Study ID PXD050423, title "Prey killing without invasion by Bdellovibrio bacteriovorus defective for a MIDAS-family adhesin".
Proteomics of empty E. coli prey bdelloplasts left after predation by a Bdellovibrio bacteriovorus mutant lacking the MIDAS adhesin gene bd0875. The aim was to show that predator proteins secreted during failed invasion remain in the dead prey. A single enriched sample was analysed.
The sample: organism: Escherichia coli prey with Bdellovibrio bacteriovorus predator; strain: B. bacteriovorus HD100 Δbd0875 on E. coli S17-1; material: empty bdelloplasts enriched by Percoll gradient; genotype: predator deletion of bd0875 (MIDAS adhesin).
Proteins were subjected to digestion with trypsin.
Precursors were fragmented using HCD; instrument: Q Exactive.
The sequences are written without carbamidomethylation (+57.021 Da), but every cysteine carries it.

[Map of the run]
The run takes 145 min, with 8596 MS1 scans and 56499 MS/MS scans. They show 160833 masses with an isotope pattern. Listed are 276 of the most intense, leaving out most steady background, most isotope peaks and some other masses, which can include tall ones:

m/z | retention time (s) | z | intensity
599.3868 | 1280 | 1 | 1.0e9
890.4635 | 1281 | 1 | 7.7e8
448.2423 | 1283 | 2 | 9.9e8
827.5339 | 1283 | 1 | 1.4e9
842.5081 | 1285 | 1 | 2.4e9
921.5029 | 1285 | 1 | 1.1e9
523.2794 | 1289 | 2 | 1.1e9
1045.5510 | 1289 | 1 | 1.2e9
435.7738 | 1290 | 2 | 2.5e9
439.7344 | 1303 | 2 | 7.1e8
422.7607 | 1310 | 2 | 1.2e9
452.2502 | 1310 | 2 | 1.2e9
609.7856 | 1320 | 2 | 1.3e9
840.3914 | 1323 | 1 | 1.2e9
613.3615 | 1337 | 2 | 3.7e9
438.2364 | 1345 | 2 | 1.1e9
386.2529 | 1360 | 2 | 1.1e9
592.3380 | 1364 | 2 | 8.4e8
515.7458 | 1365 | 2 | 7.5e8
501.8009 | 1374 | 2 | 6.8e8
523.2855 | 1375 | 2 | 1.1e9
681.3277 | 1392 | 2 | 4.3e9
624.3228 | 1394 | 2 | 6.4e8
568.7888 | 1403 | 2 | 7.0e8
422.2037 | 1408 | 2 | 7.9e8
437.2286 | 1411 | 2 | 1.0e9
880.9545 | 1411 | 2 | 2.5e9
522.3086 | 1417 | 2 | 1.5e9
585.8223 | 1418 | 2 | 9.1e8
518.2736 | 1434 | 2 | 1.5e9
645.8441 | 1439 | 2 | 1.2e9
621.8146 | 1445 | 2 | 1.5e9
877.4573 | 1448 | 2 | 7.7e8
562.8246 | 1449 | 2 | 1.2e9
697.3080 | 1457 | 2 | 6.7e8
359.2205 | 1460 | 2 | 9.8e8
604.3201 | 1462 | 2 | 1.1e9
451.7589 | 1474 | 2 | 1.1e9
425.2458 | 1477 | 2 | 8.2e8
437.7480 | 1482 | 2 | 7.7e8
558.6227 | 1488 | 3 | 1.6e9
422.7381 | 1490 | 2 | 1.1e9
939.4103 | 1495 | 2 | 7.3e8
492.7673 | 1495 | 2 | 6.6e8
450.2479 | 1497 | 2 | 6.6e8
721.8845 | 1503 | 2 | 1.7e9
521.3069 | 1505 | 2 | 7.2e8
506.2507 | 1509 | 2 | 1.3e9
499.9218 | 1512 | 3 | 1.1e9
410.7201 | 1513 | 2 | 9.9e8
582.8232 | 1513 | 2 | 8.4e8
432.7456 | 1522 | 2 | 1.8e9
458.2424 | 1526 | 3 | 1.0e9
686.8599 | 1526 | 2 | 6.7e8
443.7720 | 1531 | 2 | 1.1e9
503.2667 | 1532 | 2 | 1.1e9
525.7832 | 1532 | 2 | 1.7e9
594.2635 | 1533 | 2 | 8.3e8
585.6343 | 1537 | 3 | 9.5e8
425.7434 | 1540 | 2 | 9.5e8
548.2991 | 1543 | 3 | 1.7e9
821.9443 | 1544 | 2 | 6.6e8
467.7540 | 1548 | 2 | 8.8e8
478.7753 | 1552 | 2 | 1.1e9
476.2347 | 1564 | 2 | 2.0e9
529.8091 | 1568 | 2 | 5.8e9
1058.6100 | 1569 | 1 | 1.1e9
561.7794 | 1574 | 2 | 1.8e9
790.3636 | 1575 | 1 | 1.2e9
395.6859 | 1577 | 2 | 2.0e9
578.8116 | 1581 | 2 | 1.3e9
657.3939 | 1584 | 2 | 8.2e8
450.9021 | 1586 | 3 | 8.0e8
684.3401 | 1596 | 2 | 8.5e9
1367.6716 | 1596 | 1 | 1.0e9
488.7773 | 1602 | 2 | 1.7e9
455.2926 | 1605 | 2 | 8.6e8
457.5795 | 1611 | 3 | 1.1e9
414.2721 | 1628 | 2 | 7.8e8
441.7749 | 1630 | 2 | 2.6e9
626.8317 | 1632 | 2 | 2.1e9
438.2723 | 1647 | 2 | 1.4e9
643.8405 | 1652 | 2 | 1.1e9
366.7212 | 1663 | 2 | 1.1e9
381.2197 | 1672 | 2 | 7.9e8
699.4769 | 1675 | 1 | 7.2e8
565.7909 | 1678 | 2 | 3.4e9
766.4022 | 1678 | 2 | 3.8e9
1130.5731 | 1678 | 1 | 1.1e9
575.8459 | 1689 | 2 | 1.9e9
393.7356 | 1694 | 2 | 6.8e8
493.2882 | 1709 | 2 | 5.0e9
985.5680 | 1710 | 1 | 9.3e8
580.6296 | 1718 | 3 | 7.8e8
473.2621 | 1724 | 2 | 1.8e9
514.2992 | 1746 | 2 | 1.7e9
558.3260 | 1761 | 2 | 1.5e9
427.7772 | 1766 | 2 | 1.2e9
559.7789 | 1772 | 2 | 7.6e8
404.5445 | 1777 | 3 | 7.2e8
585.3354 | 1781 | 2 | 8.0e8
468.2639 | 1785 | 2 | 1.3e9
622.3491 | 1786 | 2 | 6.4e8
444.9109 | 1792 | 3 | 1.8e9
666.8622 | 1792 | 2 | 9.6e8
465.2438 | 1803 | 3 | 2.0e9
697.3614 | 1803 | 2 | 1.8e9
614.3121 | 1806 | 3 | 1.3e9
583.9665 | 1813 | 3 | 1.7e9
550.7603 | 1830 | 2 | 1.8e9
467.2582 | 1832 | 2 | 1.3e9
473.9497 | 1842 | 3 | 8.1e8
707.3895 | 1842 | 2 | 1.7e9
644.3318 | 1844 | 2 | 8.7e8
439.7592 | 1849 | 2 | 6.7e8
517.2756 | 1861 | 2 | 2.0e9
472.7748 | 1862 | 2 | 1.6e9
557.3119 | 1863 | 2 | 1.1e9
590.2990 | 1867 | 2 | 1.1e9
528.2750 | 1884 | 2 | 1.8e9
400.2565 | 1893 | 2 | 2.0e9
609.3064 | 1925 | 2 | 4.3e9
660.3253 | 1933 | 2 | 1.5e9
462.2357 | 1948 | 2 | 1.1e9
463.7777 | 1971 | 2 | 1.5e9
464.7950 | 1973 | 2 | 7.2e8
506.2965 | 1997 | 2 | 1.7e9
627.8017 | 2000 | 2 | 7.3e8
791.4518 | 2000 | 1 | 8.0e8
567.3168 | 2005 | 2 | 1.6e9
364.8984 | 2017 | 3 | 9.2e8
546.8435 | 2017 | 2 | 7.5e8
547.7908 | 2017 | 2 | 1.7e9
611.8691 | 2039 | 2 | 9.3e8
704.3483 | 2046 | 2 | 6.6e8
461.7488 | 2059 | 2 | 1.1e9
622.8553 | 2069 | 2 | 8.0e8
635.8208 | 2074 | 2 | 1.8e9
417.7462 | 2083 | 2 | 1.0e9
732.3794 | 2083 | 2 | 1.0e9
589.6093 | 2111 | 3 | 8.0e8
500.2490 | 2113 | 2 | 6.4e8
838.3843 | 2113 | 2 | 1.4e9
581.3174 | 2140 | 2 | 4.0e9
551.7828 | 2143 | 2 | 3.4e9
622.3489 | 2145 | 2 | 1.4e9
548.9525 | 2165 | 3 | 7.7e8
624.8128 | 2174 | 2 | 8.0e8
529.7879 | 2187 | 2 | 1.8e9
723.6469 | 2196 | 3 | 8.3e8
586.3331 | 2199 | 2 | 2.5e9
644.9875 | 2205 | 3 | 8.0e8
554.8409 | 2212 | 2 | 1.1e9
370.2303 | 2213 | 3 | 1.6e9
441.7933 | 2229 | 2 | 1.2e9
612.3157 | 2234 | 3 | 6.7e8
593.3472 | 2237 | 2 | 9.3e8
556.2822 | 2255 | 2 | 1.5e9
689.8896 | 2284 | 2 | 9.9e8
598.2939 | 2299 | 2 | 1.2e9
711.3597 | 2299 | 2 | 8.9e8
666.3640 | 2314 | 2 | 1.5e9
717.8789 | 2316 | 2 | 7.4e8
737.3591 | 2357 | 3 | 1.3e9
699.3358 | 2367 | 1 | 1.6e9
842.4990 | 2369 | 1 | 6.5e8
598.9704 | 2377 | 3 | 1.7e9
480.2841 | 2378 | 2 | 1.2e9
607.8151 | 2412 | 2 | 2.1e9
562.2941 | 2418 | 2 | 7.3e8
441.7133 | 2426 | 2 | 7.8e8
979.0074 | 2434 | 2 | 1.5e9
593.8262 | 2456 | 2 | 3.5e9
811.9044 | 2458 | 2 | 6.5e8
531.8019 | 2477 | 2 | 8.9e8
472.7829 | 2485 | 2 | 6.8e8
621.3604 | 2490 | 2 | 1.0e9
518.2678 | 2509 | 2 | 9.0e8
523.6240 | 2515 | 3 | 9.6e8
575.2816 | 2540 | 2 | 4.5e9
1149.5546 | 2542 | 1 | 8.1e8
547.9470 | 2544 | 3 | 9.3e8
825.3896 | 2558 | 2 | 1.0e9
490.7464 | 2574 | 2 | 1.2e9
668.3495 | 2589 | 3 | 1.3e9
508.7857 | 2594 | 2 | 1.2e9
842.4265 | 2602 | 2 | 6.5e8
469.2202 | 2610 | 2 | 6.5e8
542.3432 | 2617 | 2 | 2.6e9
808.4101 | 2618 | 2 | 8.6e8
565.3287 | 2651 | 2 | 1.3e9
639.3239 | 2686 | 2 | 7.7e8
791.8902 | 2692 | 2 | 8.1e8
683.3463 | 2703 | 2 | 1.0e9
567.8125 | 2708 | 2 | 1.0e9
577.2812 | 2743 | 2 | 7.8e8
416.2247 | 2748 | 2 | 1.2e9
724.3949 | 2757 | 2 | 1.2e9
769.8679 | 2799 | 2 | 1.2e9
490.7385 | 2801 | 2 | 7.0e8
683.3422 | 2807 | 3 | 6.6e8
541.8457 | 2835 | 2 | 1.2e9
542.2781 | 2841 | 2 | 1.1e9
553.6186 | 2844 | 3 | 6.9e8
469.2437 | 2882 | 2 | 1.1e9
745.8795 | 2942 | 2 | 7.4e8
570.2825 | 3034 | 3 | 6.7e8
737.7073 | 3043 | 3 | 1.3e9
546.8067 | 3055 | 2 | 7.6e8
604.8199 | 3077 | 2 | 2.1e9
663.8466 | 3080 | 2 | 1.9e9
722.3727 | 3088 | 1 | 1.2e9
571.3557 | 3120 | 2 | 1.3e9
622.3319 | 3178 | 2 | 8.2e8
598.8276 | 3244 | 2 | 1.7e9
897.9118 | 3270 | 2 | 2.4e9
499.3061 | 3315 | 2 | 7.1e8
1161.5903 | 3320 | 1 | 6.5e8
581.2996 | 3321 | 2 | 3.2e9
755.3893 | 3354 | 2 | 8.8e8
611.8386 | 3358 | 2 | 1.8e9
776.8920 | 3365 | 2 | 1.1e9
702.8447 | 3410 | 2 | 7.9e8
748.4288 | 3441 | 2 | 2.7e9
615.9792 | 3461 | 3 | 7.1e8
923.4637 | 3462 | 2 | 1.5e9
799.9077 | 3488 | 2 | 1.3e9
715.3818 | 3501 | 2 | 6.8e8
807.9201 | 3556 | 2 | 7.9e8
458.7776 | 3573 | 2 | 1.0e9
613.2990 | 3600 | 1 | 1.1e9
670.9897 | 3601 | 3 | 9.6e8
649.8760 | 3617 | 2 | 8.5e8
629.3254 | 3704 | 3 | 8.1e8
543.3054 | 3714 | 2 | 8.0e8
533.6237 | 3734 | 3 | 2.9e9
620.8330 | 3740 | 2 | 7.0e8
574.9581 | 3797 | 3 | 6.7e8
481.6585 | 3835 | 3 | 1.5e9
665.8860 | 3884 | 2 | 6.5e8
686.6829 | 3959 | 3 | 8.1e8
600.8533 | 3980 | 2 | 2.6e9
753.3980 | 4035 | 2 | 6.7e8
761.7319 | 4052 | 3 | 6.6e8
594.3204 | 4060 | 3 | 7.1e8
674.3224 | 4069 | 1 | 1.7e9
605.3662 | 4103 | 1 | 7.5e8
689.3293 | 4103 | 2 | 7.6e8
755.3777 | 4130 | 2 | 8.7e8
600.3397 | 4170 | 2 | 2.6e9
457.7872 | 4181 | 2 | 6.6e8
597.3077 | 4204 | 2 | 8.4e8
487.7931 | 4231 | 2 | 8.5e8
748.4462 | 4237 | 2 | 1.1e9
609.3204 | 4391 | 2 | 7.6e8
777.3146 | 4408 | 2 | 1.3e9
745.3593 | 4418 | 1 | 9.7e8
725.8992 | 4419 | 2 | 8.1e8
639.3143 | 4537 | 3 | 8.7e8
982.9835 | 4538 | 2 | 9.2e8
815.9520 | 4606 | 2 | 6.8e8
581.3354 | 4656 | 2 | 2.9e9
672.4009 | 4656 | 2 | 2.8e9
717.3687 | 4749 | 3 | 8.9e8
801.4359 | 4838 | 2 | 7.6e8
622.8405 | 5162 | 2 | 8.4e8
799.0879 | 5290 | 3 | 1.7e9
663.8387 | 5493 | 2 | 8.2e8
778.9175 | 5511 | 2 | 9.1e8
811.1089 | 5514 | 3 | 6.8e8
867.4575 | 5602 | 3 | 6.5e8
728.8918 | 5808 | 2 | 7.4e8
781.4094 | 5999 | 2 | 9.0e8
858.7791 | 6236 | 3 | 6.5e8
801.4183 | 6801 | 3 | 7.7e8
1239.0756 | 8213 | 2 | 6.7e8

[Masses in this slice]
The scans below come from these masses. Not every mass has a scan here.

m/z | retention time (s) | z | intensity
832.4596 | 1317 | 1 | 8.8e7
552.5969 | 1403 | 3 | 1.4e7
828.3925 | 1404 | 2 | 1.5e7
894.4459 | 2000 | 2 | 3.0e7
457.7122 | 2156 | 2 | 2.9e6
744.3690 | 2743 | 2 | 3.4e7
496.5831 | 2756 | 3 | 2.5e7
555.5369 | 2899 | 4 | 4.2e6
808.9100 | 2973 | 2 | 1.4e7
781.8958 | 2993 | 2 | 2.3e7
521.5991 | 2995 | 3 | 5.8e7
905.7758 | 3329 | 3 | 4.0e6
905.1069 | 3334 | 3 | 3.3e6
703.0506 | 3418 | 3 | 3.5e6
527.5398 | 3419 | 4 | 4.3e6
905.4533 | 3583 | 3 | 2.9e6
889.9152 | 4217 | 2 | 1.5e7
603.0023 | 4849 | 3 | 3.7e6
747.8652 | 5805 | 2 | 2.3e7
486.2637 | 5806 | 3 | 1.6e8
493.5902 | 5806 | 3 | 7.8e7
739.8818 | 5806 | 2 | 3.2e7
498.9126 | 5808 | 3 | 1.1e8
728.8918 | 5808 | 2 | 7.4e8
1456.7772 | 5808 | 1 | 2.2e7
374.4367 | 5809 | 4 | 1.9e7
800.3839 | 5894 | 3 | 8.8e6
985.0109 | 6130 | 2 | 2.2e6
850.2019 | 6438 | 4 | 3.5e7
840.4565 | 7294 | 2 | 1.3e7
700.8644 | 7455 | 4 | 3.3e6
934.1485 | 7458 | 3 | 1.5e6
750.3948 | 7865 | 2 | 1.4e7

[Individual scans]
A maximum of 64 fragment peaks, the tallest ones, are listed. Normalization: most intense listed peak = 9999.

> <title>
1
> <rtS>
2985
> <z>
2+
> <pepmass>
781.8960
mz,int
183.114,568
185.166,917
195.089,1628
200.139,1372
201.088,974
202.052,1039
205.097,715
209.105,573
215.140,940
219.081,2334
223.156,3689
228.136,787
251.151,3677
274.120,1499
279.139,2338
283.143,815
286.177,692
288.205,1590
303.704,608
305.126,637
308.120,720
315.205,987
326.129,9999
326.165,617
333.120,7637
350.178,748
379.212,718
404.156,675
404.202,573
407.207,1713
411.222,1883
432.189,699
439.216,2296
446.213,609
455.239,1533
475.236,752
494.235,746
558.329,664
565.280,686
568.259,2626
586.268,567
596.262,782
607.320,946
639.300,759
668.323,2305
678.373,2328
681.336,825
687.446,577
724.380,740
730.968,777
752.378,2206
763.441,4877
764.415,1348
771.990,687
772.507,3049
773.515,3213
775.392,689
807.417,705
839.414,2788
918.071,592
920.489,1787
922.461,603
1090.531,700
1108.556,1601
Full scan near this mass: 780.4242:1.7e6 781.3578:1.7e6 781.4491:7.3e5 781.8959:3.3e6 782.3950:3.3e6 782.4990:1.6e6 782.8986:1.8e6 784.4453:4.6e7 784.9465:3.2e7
Fragment assignments:
- 205.097: y1
- 455.239: y3
- 724.380: y6
- 326.129: b3
- 439.216: b4
- 568.259: b5
- 681.336: b6
- 752.378: b7
- 839.414: b8
- 1108.556: b11
- 308.120: b3-18
- 1090.531: b11-18
- 407.207: internal PTAH
Call: MGHIELASPTAHIW (prob. 99%)

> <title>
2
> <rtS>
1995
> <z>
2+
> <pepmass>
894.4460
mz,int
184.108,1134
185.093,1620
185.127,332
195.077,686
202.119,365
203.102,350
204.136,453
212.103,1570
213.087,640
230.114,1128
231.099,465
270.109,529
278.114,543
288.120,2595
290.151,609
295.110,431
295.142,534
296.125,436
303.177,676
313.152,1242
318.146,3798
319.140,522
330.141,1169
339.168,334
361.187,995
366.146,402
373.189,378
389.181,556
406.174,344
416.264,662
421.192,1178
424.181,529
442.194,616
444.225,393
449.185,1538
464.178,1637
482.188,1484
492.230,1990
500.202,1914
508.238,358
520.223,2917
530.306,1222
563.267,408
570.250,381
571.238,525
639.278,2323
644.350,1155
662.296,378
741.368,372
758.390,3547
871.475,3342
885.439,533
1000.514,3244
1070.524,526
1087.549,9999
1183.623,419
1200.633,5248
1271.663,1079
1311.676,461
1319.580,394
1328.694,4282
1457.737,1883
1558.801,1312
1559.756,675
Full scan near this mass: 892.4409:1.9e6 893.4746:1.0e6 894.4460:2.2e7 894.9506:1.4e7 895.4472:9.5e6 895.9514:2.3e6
Fragment assignments:
- 303.177: y2
- 416.264: y3
- 530.306: y4
- 644.350: y5
- 758.390: y6
- 871.475: y7
- 1000.514: y8
- 1087.549: y9
- 1200.633: y10
- 1271.663: y11
- 1328.694: y12
- 1457.737: y13
- 1558.801: y14
- 230.114: b2
- 741.368: y6-17
- 1070.524: y9-17
- 1311.676: y12-17
- 212.103: b2-18
- 213.087: b2-17
- 313.152: b3-18
- 442.194: b4-18
- 500.202: b5-17
- 570.250: b6-18
- 571.238: b6-17
- 202.119: a2
- 885.439: parent-18(2+)
- 185.093: internal TT-18
- 185.127: internal AL
- 203.102: internal TT
- 231.099: internal TE
- 270.109: internal TEG-18
- 288.120: internal TEG
Call: QTTEGALSEINNNLQR (prob. 99%)

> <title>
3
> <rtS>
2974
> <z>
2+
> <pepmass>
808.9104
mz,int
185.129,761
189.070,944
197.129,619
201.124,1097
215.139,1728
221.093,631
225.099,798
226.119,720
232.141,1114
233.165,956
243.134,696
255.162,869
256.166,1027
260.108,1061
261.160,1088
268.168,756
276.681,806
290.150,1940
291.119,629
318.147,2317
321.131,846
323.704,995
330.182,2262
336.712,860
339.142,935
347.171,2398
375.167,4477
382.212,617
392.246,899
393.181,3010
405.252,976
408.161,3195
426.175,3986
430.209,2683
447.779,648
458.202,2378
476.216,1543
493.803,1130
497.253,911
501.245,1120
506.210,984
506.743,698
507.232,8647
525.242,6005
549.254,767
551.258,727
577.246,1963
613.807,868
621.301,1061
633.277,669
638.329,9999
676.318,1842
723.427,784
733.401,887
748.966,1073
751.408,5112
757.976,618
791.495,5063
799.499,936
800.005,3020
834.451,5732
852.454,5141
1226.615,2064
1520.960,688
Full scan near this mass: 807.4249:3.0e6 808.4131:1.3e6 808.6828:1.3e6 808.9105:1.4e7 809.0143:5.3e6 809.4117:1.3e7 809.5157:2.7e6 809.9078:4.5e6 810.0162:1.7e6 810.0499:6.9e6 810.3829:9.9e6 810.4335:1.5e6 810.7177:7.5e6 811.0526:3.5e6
Fragment assignments:
- 339.142: b3
- 426.175: b4
- 525.242: b5
- 638.329: b6
- 751.408: b7
- 852.454: b8
- 1226.615: b12
- 613.807: b12(2+)
- 321.131: b3-18
- 408.161: b4-18
- 507.232: b5-18
- 621.301: b6-17
- 733.401: b7-18
- 834.451: b8-18
- 189.070: internal GM
- 197.129: internal IT-18
- 215.139: internal IT
- 221.093: internal GY
- 225.099: internal SH
- 260.108: internal GMA
- 318.147: internal PGY
- 375.167: internal PGYG
- 506.210: internal PGYGM
- 577.246: internal PGYGMA
Call: NSHSVIITPGYGMAVA (prob. 90%)

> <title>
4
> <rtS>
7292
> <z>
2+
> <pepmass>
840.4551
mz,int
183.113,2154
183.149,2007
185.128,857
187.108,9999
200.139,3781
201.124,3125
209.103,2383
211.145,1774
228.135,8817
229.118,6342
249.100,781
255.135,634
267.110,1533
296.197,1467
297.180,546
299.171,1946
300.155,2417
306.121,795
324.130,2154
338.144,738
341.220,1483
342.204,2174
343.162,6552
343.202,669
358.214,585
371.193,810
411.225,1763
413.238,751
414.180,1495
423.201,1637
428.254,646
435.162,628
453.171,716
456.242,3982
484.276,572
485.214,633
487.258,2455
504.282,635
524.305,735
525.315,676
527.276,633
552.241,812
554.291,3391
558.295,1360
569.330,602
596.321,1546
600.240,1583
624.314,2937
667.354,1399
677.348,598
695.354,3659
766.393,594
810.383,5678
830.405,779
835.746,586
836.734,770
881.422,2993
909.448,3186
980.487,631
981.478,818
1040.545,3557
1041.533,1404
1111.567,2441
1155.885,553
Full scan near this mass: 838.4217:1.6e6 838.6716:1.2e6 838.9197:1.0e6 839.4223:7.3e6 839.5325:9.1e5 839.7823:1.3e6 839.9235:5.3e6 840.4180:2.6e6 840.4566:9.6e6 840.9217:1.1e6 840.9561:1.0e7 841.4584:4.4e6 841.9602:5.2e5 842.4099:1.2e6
Fragment assignments:
- 554.291: y5
- 830.405: y7
- 1040.545: y9
- 1111.567: y10
- 229.118: b2
- 342.204: b3
- 456.242: b4
- 569.330: b5
- 766.393: b14-17(2+)
- 201.124: a2
- 299.171: internal NIA
- 324.130: internal HAD
- 338.144: internal EHA
- 341.220: internal INI
- 343.162: internal DIN
- 358.214: internal PLF
- 414.180: internal FEH
- 423.201: internal HADV
- 453.171: internal EHAD
- 485.214: internal FEHA
- 487.258: internal PLFE
- 624.314: internal PLFEH
- 695.354: internal PLFEHA
Call: IDINIAPLFEHADVL (prob. 99%)

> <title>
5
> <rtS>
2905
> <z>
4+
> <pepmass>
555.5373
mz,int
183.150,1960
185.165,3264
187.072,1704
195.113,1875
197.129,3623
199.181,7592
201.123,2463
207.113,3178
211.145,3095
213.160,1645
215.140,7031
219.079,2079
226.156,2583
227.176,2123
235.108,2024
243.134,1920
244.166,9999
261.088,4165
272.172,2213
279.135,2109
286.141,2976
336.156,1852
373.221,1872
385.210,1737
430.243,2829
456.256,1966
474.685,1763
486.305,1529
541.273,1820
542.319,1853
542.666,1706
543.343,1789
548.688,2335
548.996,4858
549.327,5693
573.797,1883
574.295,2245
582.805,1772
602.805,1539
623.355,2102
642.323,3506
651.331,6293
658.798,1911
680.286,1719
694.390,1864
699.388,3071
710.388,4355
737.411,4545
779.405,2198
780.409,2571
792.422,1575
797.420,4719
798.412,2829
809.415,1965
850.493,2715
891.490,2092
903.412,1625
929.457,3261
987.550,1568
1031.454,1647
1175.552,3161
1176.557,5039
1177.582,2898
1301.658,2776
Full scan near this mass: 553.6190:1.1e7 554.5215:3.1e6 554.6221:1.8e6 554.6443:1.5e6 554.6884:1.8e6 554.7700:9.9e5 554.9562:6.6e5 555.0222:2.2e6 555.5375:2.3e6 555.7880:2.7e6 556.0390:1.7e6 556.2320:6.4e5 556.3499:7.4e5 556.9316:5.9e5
Fragment assignments:
- 272.172: y2
- 373.221: y3
- 486.305: y4
- 737.411: y6
- 850.493: y7
- 987.550: y8
- 574.295: y9(2+)
- 602.805: y10(2+)
- 1301.658: y11
- 651.331: y11(2+)
- 227.176: b2
- 642.323: y11-18(2+)
- 199.181: a2
- 286.141: internal ADV
- 385.210: internal ADVV
Call: LIADVVCFPGCHINHLTPR (prob. 99%)

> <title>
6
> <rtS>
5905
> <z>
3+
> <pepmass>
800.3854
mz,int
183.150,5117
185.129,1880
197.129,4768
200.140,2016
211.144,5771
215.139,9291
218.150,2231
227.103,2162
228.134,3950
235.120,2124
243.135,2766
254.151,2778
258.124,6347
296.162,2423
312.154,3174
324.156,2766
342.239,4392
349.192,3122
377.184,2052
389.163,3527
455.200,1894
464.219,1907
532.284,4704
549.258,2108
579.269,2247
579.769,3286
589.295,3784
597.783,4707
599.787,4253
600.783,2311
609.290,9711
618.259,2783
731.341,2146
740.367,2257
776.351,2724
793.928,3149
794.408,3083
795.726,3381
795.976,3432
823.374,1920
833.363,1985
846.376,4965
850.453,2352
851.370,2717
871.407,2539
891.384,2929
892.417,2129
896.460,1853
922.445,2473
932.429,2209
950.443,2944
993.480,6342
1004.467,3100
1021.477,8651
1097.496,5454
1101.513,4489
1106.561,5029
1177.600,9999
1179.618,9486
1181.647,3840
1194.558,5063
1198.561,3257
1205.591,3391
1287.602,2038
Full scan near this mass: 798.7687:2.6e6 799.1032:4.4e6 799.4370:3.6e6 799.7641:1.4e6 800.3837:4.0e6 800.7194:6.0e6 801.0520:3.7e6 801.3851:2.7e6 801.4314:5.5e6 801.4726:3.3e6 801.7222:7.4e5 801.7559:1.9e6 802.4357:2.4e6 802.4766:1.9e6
Fragment assignments:
- 218.150: y2
- 349.192: y3
- 464.219: y4
- 740.367: y6
- 871.407: y7
- 1097.496: y9
- 549.258: y9(2+)
- 1194.558: y10
- 597.783: y10(2+)
- 851.370: b9
- 950.443: b10
- 1021.477: b11
- 1205.591: b13
- 200.140: y2-18
- 833.363: b9-18
- 932.429: b10-18
- 823.374: a9
- 922.445: a10
- 993.480: a11
- 1177.600: a13
- 228.134: internal AGV
- 324.156: internal PPE
- 455.200: internal PPEM
- 618.259: internal PPEMY
- 731.341: internal PPEMYI
Call: ELAGVAGCAVAIAPPEMYIDMAK with a sodium ion in place of a proton (+21.982 Da) (unlocalised) (prob. 40%); else another sequence or form (prob. 60%)

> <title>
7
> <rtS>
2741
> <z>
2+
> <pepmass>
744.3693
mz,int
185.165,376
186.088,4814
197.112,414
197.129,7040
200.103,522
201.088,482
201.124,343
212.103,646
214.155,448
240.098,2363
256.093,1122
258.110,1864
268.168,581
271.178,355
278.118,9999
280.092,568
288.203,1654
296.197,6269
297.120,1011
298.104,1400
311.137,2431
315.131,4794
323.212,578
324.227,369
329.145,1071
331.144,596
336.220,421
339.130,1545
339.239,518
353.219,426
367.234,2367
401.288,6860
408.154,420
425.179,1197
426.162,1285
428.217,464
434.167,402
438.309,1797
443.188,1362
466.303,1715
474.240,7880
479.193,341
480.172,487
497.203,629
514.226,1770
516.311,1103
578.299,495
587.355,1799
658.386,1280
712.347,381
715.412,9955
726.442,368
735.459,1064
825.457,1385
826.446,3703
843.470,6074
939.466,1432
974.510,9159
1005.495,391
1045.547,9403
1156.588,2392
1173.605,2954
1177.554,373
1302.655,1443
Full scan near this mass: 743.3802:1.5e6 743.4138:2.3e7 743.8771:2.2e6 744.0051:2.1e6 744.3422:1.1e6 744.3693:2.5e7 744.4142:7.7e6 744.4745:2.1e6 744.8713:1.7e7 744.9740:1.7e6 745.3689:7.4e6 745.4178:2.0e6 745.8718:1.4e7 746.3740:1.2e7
Fragment assignments:
- 288.203: y2
- 401.288: y3
- 516.311: y4
- 587.355: y5
- 658.386: y6
- 715.412: y7
- 843.470: y8
- 974.510: y9
- 1045.547: y10
- 1173.605: y11
- 1302.655: y12
- 186.088: b2
- 315.131: b3
- 443.188: b4
- 514.226: b5
- 271.178: y2-17
- 825.457: y8-18
- 826.446: y8-17
- 1156.588: y11-17
- 578.299: y11-18(2+)
- 297.120: b3-18
- 298.104: b3-17
- 425.179: b4-18
- 426.162: b4-17
- 497.203: b5-17
- 200.103: internal QA
- 201.088: internal AE
- 240.098: internal EQ-18
- 258.110: internal EQ
- 311.137: internal AEQ-18
- 329.145: internal AEQ
- 331.144: internal QAM
Call: NAEQAMQGAADILR (prob. 99%)

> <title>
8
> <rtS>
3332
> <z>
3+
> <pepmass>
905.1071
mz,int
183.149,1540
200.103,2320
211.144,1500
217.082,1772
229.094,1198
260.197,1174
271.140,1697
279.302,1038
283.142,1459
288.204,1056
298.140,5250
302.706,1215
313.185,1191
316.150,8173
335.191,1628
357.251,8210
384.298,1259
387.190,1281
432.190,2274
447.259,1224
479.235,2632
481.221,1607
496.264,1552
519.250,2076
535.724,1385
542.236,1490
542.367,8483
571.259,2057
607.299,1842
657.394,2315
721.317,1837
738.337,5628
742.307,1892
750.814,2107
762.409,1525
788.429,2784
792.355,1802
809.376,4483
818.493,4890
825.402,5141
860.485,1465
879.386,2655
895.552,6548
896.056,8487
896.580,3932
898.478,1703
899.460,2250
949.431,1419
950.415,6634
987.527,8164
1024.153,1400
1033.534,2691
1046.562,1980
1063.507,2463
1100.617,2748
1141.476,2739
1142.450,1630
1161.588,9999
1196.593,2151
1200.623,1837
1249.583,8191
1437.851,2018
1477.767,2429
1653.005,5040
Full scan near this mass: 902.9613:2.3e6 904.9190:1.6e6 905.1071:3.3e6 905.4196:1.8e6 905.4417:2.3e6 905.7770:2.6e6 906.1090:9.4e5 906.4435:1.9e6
Fragment assignments:
- 260.197: y2
- 357.251: y3
- 542.367: y5
- 657.394: y6
- 788.429: y7
- 987.527: y9
- 1100.617: y10
- 200.103: b2
- 271.140: b3
- 479.235: b5
- 607.299: b6
- 738.337: b7
- 809.376: b8
- 535.724: b10(2+)
- 1141.476: b11
- 571.259: b11(2+)
- 750.814: b14(2+)
- 899.460: y8-17
- 721.317: b7-17
- 792.355: b8-17
- 742.307: b14-17(2+)
- 313.185: internal LAQ
- 432.190: internal QMAT
Call: AQAAHQMATCAMNNILAQMN[Deamidated]GKPLK (prob. 99%)

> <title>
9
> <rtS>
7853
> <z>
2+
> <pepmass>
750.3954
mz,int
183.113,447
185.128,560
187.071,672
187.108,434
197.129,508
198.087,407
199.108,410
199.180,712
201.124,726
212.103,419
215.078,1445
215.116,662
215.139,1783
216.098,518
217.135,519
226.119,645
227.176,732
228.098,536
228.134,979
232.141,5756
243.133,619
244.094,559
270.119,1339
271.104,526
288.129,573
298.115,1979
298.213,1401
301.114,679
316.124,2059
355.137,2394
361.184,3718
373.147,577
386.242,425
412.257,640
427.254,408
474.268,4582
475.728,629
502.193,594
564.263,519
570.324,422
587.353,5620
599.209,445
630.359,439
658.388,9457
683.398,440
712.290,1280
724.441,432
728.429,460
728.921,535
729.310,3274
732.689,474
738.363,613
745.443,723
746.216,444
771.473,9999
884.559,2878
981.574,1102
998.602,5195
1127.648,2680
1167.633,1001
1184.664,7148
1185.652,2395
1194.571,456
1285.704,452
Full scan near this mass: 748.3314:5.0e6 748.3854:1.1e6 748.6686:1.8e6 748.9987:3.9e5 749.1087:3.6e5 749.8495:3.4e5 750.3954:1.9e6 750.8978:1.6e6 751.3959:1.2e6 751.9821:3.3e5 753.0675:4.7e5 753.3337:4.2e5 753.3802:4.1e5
Fragment assignments:
- 232.141: y2
- 361.184: y3
- 474.268: y4
- 587.353: y5
- 658.388: y6
- 771.473: y7
- 386.242: y7(2+)
- 884.559: y8
- 998.602: y9
- 1127.648: y10
- 1184.664: y11
- 1285.704: y12
- 215.078: b2
- 316.124: b3
- 373.147: b4
- 502.193: b5
- 729.310: b7
- 215.116: y2-17
- 570.324: y5-17
- 981.574: y9-17
- 1167.633: y11-17
- 298.115: b3-18
- 355.137: b4-18
- 599.209: b6-17
- 712.290: b7-17
- 288.129: a3
- 185.128: internal LA
- 187.071: internal GE
- 198.087: internal NT-18
- 199.180: internal LL-28
- 215.139: internal LE-28
- 216.098: internal NT
- 227.176: internal LL
- 228.134: internal NL
- 243.133: internal LE
- 244.094: internal EN
- 298.213: internal LLA
- 301.114: internal GEN
- 412.257: internal NLLA
- 427.254: internal ALLE
Call: [Carbamyl]-GNTGENLLALLEGR (prob. 80%); else another sequence or form (prob. 20%)

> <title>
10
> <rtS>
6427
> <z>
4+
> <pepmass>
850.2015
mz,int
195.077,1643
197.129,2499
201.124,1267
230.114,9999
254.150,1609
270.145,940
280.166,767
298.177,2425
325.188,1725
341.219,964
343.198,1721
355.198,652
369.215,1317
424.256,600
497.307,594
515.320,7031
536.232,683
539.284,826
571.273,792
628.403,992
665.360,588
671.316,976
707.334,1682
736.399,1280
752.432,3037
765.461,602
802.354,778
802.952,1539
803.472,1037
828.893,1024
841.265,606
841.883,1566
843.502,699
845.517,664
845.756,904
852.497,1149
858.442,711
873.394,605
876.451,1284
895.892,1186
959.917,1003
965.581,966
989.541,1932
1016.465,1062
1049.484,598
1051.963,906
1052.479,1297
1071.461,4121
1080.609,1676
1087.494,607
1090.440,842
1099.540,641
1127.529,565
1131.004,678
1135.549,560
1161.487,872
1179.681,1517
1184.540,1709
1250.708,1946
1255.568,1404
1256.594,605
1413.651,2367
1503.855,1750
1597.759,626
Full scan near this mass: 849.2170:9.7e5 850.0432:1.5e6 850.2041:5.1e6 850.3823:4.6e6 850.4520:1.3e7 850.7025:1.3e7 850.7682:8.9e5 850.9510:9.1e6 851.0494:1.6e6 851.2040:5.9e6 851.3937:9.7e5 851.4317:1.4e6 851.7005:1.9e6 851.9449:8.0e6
Fragment assignments:
- 515.320: y5
- 628.403: y6
- 765.461: y7
- 852.497: y8
- 965.581: y9
- 1080.609: y10
- 1179.681: y11
- 1250.708: y12
- 1503.855: y15
- 752.432: y15(2+)
- 802.952: y16(2+)
- 230.114: b2
- 343.198: b3
- 1135.549: b11
- 1413.651: b13
- 1597.759: b15
- 201.124: y4-17(2+)
- 497.307: y5-18
- 325.188: b3-18
- 197.129: internal PV
- 254.150: internal PGV
- 270.145: internal PTA
- 280.166: internal LPS-18
- 298.177: internal LPS
- 355.198: internal LPSG
- 369.215: internal APVT
- 424.256: internal PGVAV
- 539.284: internal PGVAVD
Call: TQLPSGSELSLYDIAPVTPGVAVDLSHIPTAVK + a sodium ion in place of a proton (+21.982 Da) (site open) (prob. 40%); else another sequence or form (prob. 60%)

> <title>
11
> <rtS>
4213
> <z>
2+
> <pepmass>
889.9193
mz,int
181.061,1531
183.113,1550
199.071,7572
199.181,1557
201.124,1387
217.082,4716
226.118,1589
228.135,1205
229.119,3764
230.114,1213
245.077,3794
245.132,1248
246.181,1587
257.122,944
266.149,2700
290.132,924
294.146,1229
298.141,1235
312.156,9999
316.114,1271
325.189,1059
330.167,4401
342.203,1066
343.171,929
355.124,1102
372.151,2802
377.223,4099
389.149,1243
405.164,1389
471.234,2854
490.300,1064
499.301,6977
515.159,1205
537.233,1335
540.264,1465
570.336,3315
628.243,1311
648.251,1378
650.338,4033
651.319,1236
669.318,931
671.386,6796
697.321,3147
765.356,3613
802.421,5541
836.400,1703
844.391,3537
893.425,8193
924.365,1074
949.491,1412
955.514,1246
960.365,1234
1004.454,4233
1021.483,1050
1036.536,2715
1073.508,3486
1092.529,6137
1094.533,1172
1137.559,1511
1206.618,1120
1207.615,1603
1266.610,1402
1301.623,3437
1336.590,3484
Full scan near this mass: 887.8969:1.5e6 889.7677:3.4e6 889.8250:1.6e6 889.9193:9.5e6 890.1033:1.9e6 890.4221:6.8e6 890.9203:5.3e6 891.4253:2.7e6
Fragment assignments:
- 246.181: y2
- 377.223: y3
- 650.338: y5
- 836.400: y7
- 893.425: y8
- 1021.483: y9
- 1092.529: y10
- 1336.590: y12
- 217.082: b2
- 330.167: b3
- 1004.454: y9-17
- 199.071: b2-18
- 312.156: b3-18
- 540.264: b5-18
- 183.113: internal SL-18
- 201.124: internal SL
- 229.119: internal LD
- 245.077: internal DE
- 245.132: internal LM
- 316.114: internal DEA
- 342.203: internal LLD
- 372.151: internal QGAD
- 389.149: internal DCL
- 405.164: internal CLM
Call: ESLLDEAQGADCLMVK (prob. 99%)

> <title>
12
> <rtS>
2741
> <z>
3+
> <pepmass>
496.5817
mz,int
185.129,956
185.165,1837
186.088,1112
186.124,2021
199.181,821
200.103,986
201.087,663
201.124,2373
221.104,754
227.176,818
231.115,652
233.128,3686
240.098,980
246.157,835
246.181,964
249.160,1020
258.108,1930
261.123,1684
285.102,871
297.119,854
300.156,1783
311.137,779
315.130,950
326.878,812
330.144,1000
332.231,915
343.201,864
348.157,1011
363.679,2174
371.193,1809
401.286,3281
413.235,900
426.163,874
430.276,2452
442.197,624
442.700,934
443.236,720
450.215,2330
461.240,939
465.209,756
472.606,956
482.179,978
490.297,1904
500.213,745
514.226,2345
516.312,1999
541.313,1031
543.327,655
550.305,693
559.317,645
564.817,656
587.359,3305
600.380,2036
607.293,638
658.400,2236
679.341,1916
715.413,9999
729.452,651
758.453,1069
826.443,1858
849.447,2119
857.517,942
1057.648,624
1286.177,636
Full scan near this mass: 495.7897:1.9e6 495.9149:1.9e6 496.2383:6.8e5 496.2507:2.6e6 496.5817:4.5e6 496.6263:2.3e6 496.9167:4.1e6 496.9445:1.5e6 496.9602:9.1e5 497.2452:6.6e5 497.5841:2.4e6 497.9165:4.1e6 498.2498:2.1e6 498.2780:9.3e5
The same neutral mass as scan 7, in a different charge state and at about the same time. Recurring here: scan 7's b2, b3, b5, y3, y4, y5, y6 and y7.
Fragment assignments:
- 401.286: y3
- 516.312: y4
- 587.359: y5
- 658.400: y6
- 715.413: y7
- 186.088: b2
- 315.130: b3
- 514.226: b5
- 826.443: y8-17
- 413.235: y8-18(2+)
- 297.119: b3-18
- 426.163: b4-17
- 200.103: internal GAA
- 258.108: internal AAD
- 300.156: internal ADI
- 371.193: internal AADI
Call: NAEQAMQGAADILR (prob. 99%)

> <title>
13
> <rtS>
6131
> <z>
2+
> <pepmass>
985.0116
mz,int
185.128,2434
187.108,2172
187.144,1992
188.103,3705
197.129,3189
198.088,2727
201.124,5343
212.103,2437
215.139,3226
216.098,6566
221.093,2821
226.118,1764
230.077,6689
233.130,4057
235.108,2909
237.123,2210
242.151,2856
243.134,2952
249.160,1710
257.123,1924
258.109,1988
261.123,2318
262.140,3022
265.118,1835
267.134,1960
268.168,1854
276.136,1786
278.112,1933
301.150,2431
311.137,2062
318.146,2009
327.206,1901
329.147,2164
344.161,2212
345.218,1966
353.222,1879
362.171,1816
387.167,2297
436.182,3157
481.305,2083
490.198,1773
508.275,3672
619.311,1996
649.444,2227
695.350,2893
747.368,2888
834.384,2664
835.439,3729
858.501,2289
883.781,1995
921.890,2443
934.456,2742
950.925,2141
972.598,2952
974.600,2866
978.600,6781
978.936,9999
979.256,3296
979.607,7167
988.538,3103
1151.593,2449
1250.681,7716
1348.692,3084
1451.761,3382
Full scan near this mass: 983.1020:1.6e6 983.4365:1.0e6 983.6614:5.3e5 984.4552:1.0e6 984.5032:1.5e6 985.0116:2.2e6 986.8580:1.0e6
Fragment assignments:
- 262.140: y2
- 508.275: y4
- 835.439: y7
- 1348.692: y12
- 216.098: b2
- 436.182: b4
- 619.311: y5-17
- 747.368: y6-17
- 198.088: b2-18
- 490.198: b5-17
- 188.103: a2
Call: NTYGALASLELAQQFVDK via the M+1 peak (prob. 70%); else another sequence or form (prob. 30%)

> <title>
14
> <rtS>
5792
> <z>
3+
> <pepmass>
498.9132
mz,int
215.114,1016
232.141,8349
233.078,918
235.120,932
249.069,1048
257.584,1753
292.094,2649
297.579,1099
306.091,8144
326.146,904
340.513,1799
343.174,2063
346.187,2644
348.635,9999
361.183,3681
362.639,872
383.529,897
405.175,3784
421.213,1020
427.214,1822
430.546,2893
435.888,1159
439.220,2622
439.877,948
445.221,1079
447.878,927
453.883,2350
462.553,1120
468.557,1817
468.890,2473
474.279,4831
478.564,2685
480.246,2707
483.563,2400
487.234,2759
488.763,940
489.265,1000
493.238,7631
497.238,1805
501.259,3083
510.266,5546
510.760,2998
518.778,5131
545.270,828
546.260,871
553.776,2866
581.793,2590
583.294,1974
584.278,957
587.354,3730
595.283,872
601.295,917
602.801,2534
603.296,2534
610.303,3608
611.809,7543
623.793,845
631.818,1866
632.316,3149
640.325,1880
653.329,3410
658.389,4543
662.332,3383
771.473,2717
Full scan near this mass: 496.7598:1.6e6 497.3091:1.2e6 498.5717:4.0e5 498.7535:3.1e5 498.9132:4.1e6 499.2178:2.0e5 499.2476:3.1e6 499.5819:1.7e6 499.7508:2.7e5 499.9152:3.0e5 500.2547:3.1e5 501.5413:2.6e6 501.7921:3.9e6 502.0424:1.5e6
Fragment assignments:
- 232.141: y2
- 361.183: y3
- 587.354: y5
- 658.389: y6
- 771.473: y7
- 583.294: y10(2+)
- 611.809: y11(2+)
- 662.332: y12(2+)
- 215.114: y2-17
- 343.174: y3-18
- 602.801: y11-18(2+)
- 603.296: y11-17(2+)
- 653.329: y12-18(2+)
- 493.238: parent-17(3+)
Call: GNTGENLLALLEGR and a calcium ion in place of two protons (+37.947 Da), position not fixed by the fragments (prob. 90%)

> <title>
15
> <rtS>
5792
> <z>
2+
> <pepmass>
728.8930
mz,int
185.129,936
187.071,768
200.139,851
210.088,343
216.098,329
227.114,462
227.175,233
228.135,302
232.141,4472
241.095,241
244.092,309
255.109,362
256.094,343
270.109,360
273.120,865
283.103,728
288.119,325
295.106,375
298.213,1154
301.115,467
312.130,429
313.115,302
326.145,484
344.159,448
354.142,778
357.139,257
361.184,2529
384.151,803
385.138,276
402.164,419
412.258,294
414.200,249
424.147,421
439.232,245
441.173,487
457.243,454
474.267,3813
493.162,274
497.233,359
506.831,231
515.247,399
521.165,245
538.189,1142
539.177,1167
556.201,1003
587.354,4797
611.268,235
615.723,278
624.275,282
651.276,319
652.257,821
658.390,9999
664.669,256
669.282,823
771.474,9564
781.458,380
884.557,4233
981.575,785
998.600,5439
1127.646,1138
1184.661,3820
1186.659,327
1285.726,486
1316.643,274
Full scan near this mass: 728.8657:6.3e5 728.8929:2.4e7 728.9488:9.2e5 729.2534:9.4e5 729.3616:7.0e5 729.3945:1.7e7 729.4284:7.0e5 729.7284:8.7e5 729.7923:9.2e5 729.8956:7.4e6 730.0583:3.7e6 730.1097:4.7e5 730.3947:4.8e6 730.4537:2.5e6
Against scan 14, this peptide measures about 37.95 Da lighter. Shared peaks include that scan's y2, y3, y5, y6 and y7.
Fragment assignments:
- 232.141: y2
- 361.184: y3
- 474.267: y4
- 587.354: y5
- 658.390: y6
- 771.474: y7
- 884.557: y8
- 998.600: y9
- 1127.646: y10
- 1184.661: y11
- 1285.726: y12
- 273.120: b3
- 344.159: y3-17
- 457.243: y4-17
- 981.575: y9-17
- 255.109: b3-18
- 256.094: b3-17
- 312.130: b4-18
- 313.115: b4-17
- 441.173: b5-18
- 556.201: b6-17
- 669.282: b7-17
- 185.129: internal LA
- 187.071: internal GE
- 200.139: internal NL-28
- 216.098: internal NT
- 227.175: internal LL
- 228.135: internal NL
- 244.092: internal EN
- 270.109: internal TGE-18
- 283.103: internal GEN-18
- 288.119: internal TGE
- 298.213: internal LLA
- 301.115: internal GEN
- 402.164: internal NTGE
- 412.258: internal NLLA
- 414.200: internal GENL
Call: GNTGENLLALLEGR (prob. 99%)

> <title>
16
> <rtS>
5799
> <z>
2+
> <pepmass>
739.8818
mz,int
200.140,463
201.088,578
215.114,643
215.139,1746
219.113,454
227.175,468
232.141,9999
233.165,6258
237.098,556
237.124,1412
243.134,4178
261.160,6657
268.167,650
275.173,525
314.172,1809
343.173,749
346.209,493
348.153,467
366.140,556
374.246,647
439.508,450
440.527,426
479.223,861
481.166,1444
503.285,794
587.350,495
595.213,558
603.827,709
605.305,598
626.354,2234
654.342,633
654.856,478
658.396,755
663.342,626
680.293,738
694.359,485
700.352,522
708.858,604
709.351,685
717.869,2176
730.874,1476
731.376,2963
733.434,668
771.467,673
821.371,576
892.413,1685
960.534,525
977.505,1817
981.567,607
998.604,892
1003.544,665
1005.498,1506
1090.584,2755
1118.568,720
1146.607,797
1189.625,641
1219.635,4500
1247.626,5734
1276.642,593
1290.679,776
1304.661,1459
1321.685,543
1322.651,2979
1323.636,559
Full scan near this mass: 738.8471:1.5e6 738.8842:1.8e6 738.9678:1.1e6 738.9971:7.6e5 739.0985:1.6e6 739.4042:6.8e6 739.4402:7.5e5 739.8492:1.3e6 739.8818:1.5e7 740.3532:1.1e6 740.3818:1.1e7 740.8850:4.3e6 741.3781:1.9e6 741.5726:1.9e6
Compared with scan 15, this peptide measures about 21.98 Da heavier. Shared peaks include scan 15's y2, y5, y6, y7 and y9.
Fragment assignments:
- 232.141: y2
- 587.350: y5
- 658.396: y6
- 771.467: y7
- 998.604: y9
- 603.827: y11(2+)
- 654.342: y12(2+)
- 481.166: b5
- 595.213: b6
- 821.371: b8
- 892.413: b9
- 1005.498: b10
- 1118.568: b11
- 1247.626: b12
- 1304.661: b13
- 215.114: y2-17
- 343.173: y3-18
- 981.567: y9-17
- 1189.625: y11-17
- 1290.679: y12-17
- 977.505: a10
- 1090.584: a11
- 1219.635: a12
- 730.874: parent-18(2+)
- 731.376: parent-17(2+)
Call: GNTGENLLALLEGR with a sodium ion in place of a proton (+21.982 Da) (unlocalised) (prob. 90%)

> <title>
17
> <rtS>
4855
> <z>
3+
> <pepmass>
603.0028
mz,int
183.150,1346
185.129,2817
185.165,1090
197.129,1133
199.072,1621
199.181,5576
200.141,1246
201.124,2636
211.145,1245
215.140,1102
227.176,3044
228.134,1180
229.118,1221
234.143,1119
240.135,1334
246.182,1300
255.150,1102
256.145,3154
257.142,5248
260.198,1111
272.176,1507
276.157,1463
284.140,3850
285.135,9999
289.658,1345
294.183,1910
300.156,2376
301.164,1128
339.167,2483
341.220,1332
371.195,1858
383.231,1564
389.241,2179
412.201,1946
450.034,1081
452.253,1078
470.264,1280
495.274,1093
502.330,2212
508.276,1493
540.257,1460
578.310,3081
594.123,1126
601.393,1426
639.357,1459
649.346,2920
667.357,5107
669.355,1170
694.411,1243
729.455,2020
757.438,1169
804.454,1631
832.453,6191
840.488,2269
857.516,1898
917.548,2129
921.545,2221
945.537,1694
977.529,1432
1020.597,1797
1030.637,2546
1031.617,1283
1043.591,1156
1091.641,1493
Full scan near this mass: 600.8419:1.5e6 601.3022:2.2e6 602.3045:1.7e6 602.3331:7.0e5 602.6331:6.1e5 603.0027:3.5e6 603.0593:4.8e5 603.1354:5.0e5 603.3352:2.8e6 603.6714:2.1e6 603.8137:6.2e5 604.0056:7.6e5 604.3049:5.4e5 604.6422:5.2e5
Fragment assignments:
- 276.157: y2
- 389.241: y3
- 502.330: y4
- 601.393: y5
- 729.455: y6
- 857.516: y7
- 1043.591: y8
- 285.135: b2
- 495.274: b4
- 667.357: b6
- 840.488: y7-17
- 578.310: b5-18
- 289.658: b5-18(2+)
- 649.346: b6-18
- 257.142: a2
- 341.220: internal QVL
- 383.231: internal PITA
- 412.201: internal PWQ
- 540.257: internal PWQQ
Call: HFPITAPWQQVLLEK (prob. 99%)

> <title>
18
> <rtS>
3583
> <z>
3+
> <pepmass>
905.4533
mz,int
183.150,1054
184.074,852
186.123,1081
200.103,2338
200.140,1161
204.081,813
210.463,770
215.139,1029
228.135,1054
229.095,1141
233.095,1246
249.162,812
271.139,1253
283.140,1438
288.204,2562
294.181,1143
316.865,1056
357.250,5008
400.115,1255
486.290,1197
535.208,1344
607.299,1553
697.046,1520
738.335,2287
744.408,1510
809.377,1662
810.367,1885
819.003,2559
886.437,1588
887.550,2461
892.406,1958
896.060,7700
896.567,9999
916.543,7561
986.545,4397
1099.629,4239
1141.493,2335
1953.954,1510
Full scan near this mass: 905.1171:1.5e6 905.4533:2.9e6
Fragment assignments:
- 357.250: y3
- 986.545: y9
- 1099.629: y10
- 200.103: b2
- 271.139: b3
- 607.299: b6
- 738.335: b7
- 809.377: b8
- 1141.493: b11
- 892.406: b9-18
Call: AQAAHQMATCAMNNILAQMNGKPLK via the M+2 peak (prob. 85%); else another sequence or form (prob. 15%)

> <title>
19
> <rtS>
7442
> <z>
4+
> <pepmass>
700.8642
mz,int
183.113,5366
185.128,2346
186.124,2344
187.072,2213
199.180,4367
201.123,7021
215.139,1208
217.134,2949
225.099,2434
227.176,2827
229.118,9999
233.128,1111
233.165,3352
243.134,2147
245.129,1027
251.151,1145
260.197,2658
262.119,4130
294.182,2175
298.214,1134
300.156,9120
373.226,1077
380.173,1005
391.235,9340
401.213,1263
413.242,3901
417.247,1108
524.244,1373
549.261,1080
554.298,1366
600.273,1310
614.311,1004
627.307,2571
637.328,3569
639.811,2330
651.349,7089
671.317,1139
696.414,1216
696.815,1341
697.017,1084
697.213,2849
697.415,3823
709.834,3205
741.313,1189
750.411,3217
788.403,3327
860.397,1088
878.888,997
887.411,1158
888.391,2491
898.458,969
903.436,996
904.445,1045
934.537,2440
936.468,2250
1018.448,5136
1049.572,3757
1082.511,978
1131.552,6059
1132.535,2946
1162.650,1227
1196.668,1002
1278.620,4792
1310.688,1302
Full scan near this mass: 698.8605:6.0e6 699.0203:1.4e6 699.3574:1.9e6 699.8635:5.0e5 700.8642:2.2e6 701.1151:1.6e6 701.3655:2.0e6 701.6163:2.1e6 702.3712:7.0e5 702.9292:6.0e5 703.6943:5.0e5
Fragment assignments:
- 294.182: y2
- 391.235: y3
- 554.298: y4
- 651.349: y5
- 788.403: y6
- 903.436: y7
- 1131.552: y9
- 1278.620: y10
- 639.811: y10(2+)
- 229.118: b2
- 300.156: b3
- 413.242: b4
- 1049.572: b10
- 1162.650: b11
- 373.226: y3-18
- 201.123: a2
- 185.128: internal AL
- 187.072: internal DA
- 199.180: internal LL-28
- 215.139: internal EL-28
- 217.134: internal PF-28
- 225.099: internal HS
- 227.176: internal LL
- 243.134: internal EL
- 245.129: internal PF
- 251.151: internal IH
- 262.119: internal FN
- 298.214: internal ALL
- 904.445: y7 isotope
Call: LDALLIHSGELFNVFLDDHPYPFK (prob. 99%)

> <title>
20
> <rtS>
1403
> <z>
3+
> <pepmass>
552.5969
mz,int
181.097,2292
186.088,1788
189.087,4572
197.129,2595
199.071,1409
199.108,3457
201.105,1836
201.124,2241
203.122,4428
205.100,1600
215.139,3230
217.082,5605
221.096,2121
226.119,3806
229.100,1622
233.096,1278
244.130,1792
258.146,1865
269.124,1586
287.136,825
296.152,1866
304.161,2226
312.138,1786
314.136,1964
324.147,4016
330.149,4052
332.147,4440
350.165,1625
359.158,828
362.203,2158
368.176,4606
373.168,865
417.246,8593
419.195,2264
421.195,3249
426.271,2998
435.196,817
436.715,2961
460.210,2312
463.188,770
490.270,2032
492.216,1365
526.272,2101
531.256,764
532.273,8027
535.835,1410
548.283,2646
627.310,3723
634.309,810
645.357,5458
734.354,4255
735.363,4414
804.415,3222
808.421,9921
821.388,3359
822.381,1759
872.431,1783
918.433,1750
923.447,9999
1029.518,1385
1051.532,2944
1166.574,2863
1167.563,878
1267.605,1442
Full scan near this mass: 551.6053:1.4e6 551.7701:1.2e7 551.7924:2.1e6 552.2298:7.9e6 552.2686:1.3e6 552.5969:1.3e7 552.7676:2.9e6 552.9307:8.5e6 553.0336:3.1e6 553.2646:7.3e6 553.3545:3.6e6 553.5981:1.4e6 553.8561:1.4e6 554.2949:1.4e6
Fragment assignments:
- 304.161: y2
- 417.246: y3
- 532.273: y4
- 645.357: y5
- 808.421: y6
- 923.447: y7
- 1051.532: y8
- 526.272: y8(2+)
- 1166.574: y9
- 1267.605: y10
- 634.309: y10(2+)
- 217.082: b2
- 287.136: y2-17
- 199.071: b2-18
- 189.087: a2
- 359.158: internal DKD
Call: TDTATDKDYLDIER (prob. 99%)

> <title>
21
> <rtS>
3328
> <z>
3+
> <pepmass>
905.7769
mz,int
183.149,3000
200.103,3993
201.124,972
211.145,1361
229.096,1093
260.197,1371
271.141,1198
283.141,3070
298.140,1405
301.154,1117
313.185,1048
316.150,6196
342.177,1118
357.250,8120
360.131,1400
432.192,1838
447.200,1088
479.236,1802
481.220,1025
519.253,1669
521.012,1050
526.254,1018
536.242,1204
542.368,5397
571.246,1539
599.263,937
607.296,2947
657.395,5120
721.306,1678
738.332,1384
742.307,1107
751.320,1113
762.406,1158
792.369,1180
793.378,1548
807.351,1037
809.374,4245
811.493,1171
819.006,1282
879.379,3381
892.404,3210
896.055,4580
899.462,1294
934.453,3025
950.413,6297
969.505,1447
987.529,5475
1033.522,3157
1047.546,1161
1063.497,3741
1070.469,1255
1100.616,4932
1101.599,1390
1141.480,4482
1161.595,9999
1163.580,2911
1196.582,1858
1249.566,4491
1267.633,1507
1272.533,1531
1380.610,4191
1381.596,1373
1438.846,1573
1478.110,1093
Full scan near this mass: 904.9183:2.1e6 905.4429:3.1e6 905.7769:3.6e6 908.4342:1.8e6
Fragment assignments:
- 260.197: y2
- 357.250: y3
- 542.368: y5
- 657.395: y6
- 987.529: y9
- 1100.616: y10
- 200.103: b2
- 271.141: b3
- 342.177: b4
- 479.236: b5
- 607.296: b6
- 738.332: b7
- 809.374: b8
- 1141.480: b11
- 571.246: b11(2+)
- 1272.533: b12
- 807.351: b15(2+)
- 899.462: y8-17
- 721.306: b7-17
- 892.404: b9-18
- 447.200: b9-17(2+)
- 742.307: b14-17(2+)
- 183.149: internal PL-28
- 211.145: internal PL
- 229.096: internal NN
- 301.154: internal N[Deamidated]GK
- 313.185: internal LAQ
- 432.192: internal QMAT
Call: AQAAHQMATCAMNNILAQMN[Deamidated]GKPLK via the M+2 peak (prob. 90%)

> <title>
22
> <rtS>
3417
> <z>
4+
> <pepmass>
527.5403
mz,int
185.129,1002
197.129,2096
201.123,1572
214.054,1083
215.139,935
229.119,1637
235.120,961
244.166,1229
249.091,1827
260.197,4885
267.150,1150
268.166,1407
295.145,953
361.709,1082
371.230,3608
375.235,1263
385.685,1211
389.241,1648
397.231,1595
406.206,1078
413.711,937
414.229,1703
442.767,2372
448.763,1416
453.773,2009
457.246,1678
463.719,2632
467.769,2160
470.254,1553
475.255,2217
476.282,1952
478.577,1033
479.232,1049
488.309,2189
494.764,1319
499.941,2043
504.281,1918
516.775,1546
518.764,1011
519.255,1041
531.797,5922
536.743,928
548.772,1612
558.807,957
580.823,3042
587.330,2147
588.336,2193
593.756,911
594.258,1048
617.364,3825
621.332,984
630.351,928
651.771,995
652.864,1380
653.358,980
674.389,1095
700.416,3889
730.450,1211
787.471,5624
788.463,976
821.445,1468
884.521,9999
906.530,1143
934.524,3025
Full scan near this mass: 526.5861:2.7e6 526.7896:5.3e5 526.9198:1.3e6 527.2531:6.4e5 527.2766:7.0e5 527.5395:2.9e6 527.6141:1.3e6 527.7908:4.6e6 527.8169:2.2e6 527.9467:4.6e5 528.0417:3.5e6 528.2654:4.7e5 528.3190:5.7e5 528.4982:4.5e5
Fragment assignments:
- 260.197: y2
- 389.241: y3
- 488.309: y4
- 674.389: y5
- 185.129: b2
- 700.416: b6
- 934.524: b8
- 467.769: b8(2+)
- 531.797: b9(2+)
- 588.336: b10(2+)
- 652.864: b11(2+)
- 371.230: y3-18
- 906.530: a8
Call: LAVRPYPHQLEEWVELK (prob. 99%)

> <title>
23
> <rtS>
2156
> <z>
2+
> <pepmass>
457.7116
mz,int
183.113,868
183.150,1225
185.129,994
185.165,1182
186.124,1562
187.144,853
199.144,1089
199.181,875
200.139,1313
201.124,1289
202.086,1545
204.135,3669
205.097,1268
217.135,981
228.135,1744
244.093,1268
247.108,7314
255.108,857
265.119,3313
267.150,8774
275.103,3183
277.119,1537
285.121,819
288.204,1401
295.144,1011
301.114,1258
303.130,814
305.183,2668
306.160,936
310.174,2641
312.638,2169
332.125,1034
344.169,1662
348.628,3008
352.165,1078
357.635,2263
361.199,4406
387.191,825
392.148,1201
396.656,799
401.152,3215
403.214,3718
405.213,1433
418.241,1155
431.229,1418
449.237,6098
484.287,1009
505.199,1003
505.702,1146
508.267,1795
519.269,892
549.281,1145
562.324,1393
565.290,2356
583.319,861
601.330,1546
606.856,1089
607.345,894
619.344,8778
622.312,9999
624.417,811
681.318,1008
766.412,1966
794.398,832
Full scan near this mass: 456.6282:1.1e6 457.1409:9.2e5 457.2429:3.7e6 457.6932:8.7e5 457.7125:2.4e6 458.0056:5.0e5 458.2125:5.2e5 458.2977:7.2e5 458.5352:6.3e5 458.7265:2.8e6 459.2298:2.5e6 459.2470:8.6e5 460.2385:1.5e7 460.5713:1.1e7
Fragment assignments:
- 361.199: y2
- 508.267: y3
- 565.290: y4
- 622.312: y5
- 344.169: y2-17
- 275.103: b2-18
- 332.125: b3-18
- 265.119: a2
Call: EYGGFWR (prob. 99%)

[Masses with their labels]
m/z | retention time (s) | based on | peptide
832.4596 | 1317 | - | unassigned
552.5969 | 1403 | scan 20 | TDTATDKDYLDIER
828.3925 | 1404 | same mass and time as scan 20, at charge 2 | TDTATDKDYLDIER
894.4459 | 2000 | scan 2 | QTTEGALSEINNNLQR
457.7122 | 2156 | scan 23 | EYGGFWR
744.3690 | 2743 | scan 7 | NAEQAMQGAADILR
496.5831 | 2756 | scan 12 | NAEQAMQGAADILR
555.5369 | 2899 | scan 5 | LIADVVCFPGCHINHLTPR
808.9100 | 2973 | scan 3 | NSHSVIITPGYGMAVA
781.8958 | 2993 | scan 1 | MGHIELASPTAHIW
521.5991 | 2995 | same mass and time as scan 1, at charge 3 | MGHIELASPTAHIW
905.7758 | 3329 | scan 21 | AQAAHQMATCAMNNILAQMN[Deamidated]GKPLK via the M+2 peak
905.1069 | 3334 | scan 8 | AQAAHQMATCAMNNILAQMN[Deamidated]GKPLK
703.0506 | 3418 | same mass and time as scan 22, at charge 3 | LAVRPYPHQLEEWVELK
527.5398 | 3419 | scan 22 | LAVRPYPHQLEEWVELK
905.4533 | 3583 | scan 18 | AQAAHQMATCAMNNILAQMNGKPLK via the M+2 peak
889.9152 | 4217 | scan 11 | ESLLDEAQGADCLMVK
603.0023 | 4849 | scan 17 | HFPITAPWQQVLLEK
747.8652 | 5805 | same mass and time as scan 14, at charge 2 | GNTGENLLALLEGR with a calcium ion in place of two protons (+37.947 Da); the site is not settled
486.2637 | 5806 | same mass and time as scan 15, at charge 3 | GNTGENLLALLEGR
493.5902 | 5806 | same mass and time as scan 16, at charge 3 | GNTGENLLALLEGR, carrying a sodium ion in place of a proton (+21.982 Da) at an undetermined site
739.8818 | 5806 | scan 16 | GNTGENLLALLEGR with a sodium ion in place of a proton (+21.982 Da) (unlocalised)
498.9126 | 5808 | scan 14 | GNTGENLLALLEGR, carrying a calcium ion in place of two protons (+37.947 Da) at an undetermined site
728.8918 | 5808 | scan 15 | GNTGENLLALLEGR
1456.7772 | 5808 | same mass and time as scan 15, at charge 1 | GNTGENLLALLEGR
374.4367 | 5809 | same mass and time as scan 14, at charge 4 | GNTGENLLALLEGR with a calcium ion in place of two protons (+37.947 Da) (unlocalised)
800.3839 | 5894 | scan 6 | ELAGVAGCAVAIAPPEMYIDMAK and a sodium ion in place of a proton (+21.982 Da), position not fixed by the fragments (only a guess)
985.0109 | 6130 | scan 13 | NTYGALASLELAQQFVDK via the M+1 peak (uncertain)
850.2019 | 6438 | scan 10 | TQLPSGSELSLYDIAPVTPGVAVDLSHIPTAVK plus a sodium ion in place of a proton (+21.982 Da), site not determined (only a guess)
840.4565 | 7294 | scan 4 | IDINIAPLFEHADVL
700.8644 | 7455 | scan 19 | LDALLIHSGELFNVFLDDHPYPFK
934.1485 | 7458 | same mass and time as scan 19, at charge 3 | LDALLIHSGELFNVFLDDHPYPFK
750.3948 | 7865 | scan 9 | [Carbamyl]-GNTGENLLALLEGR (uncertain)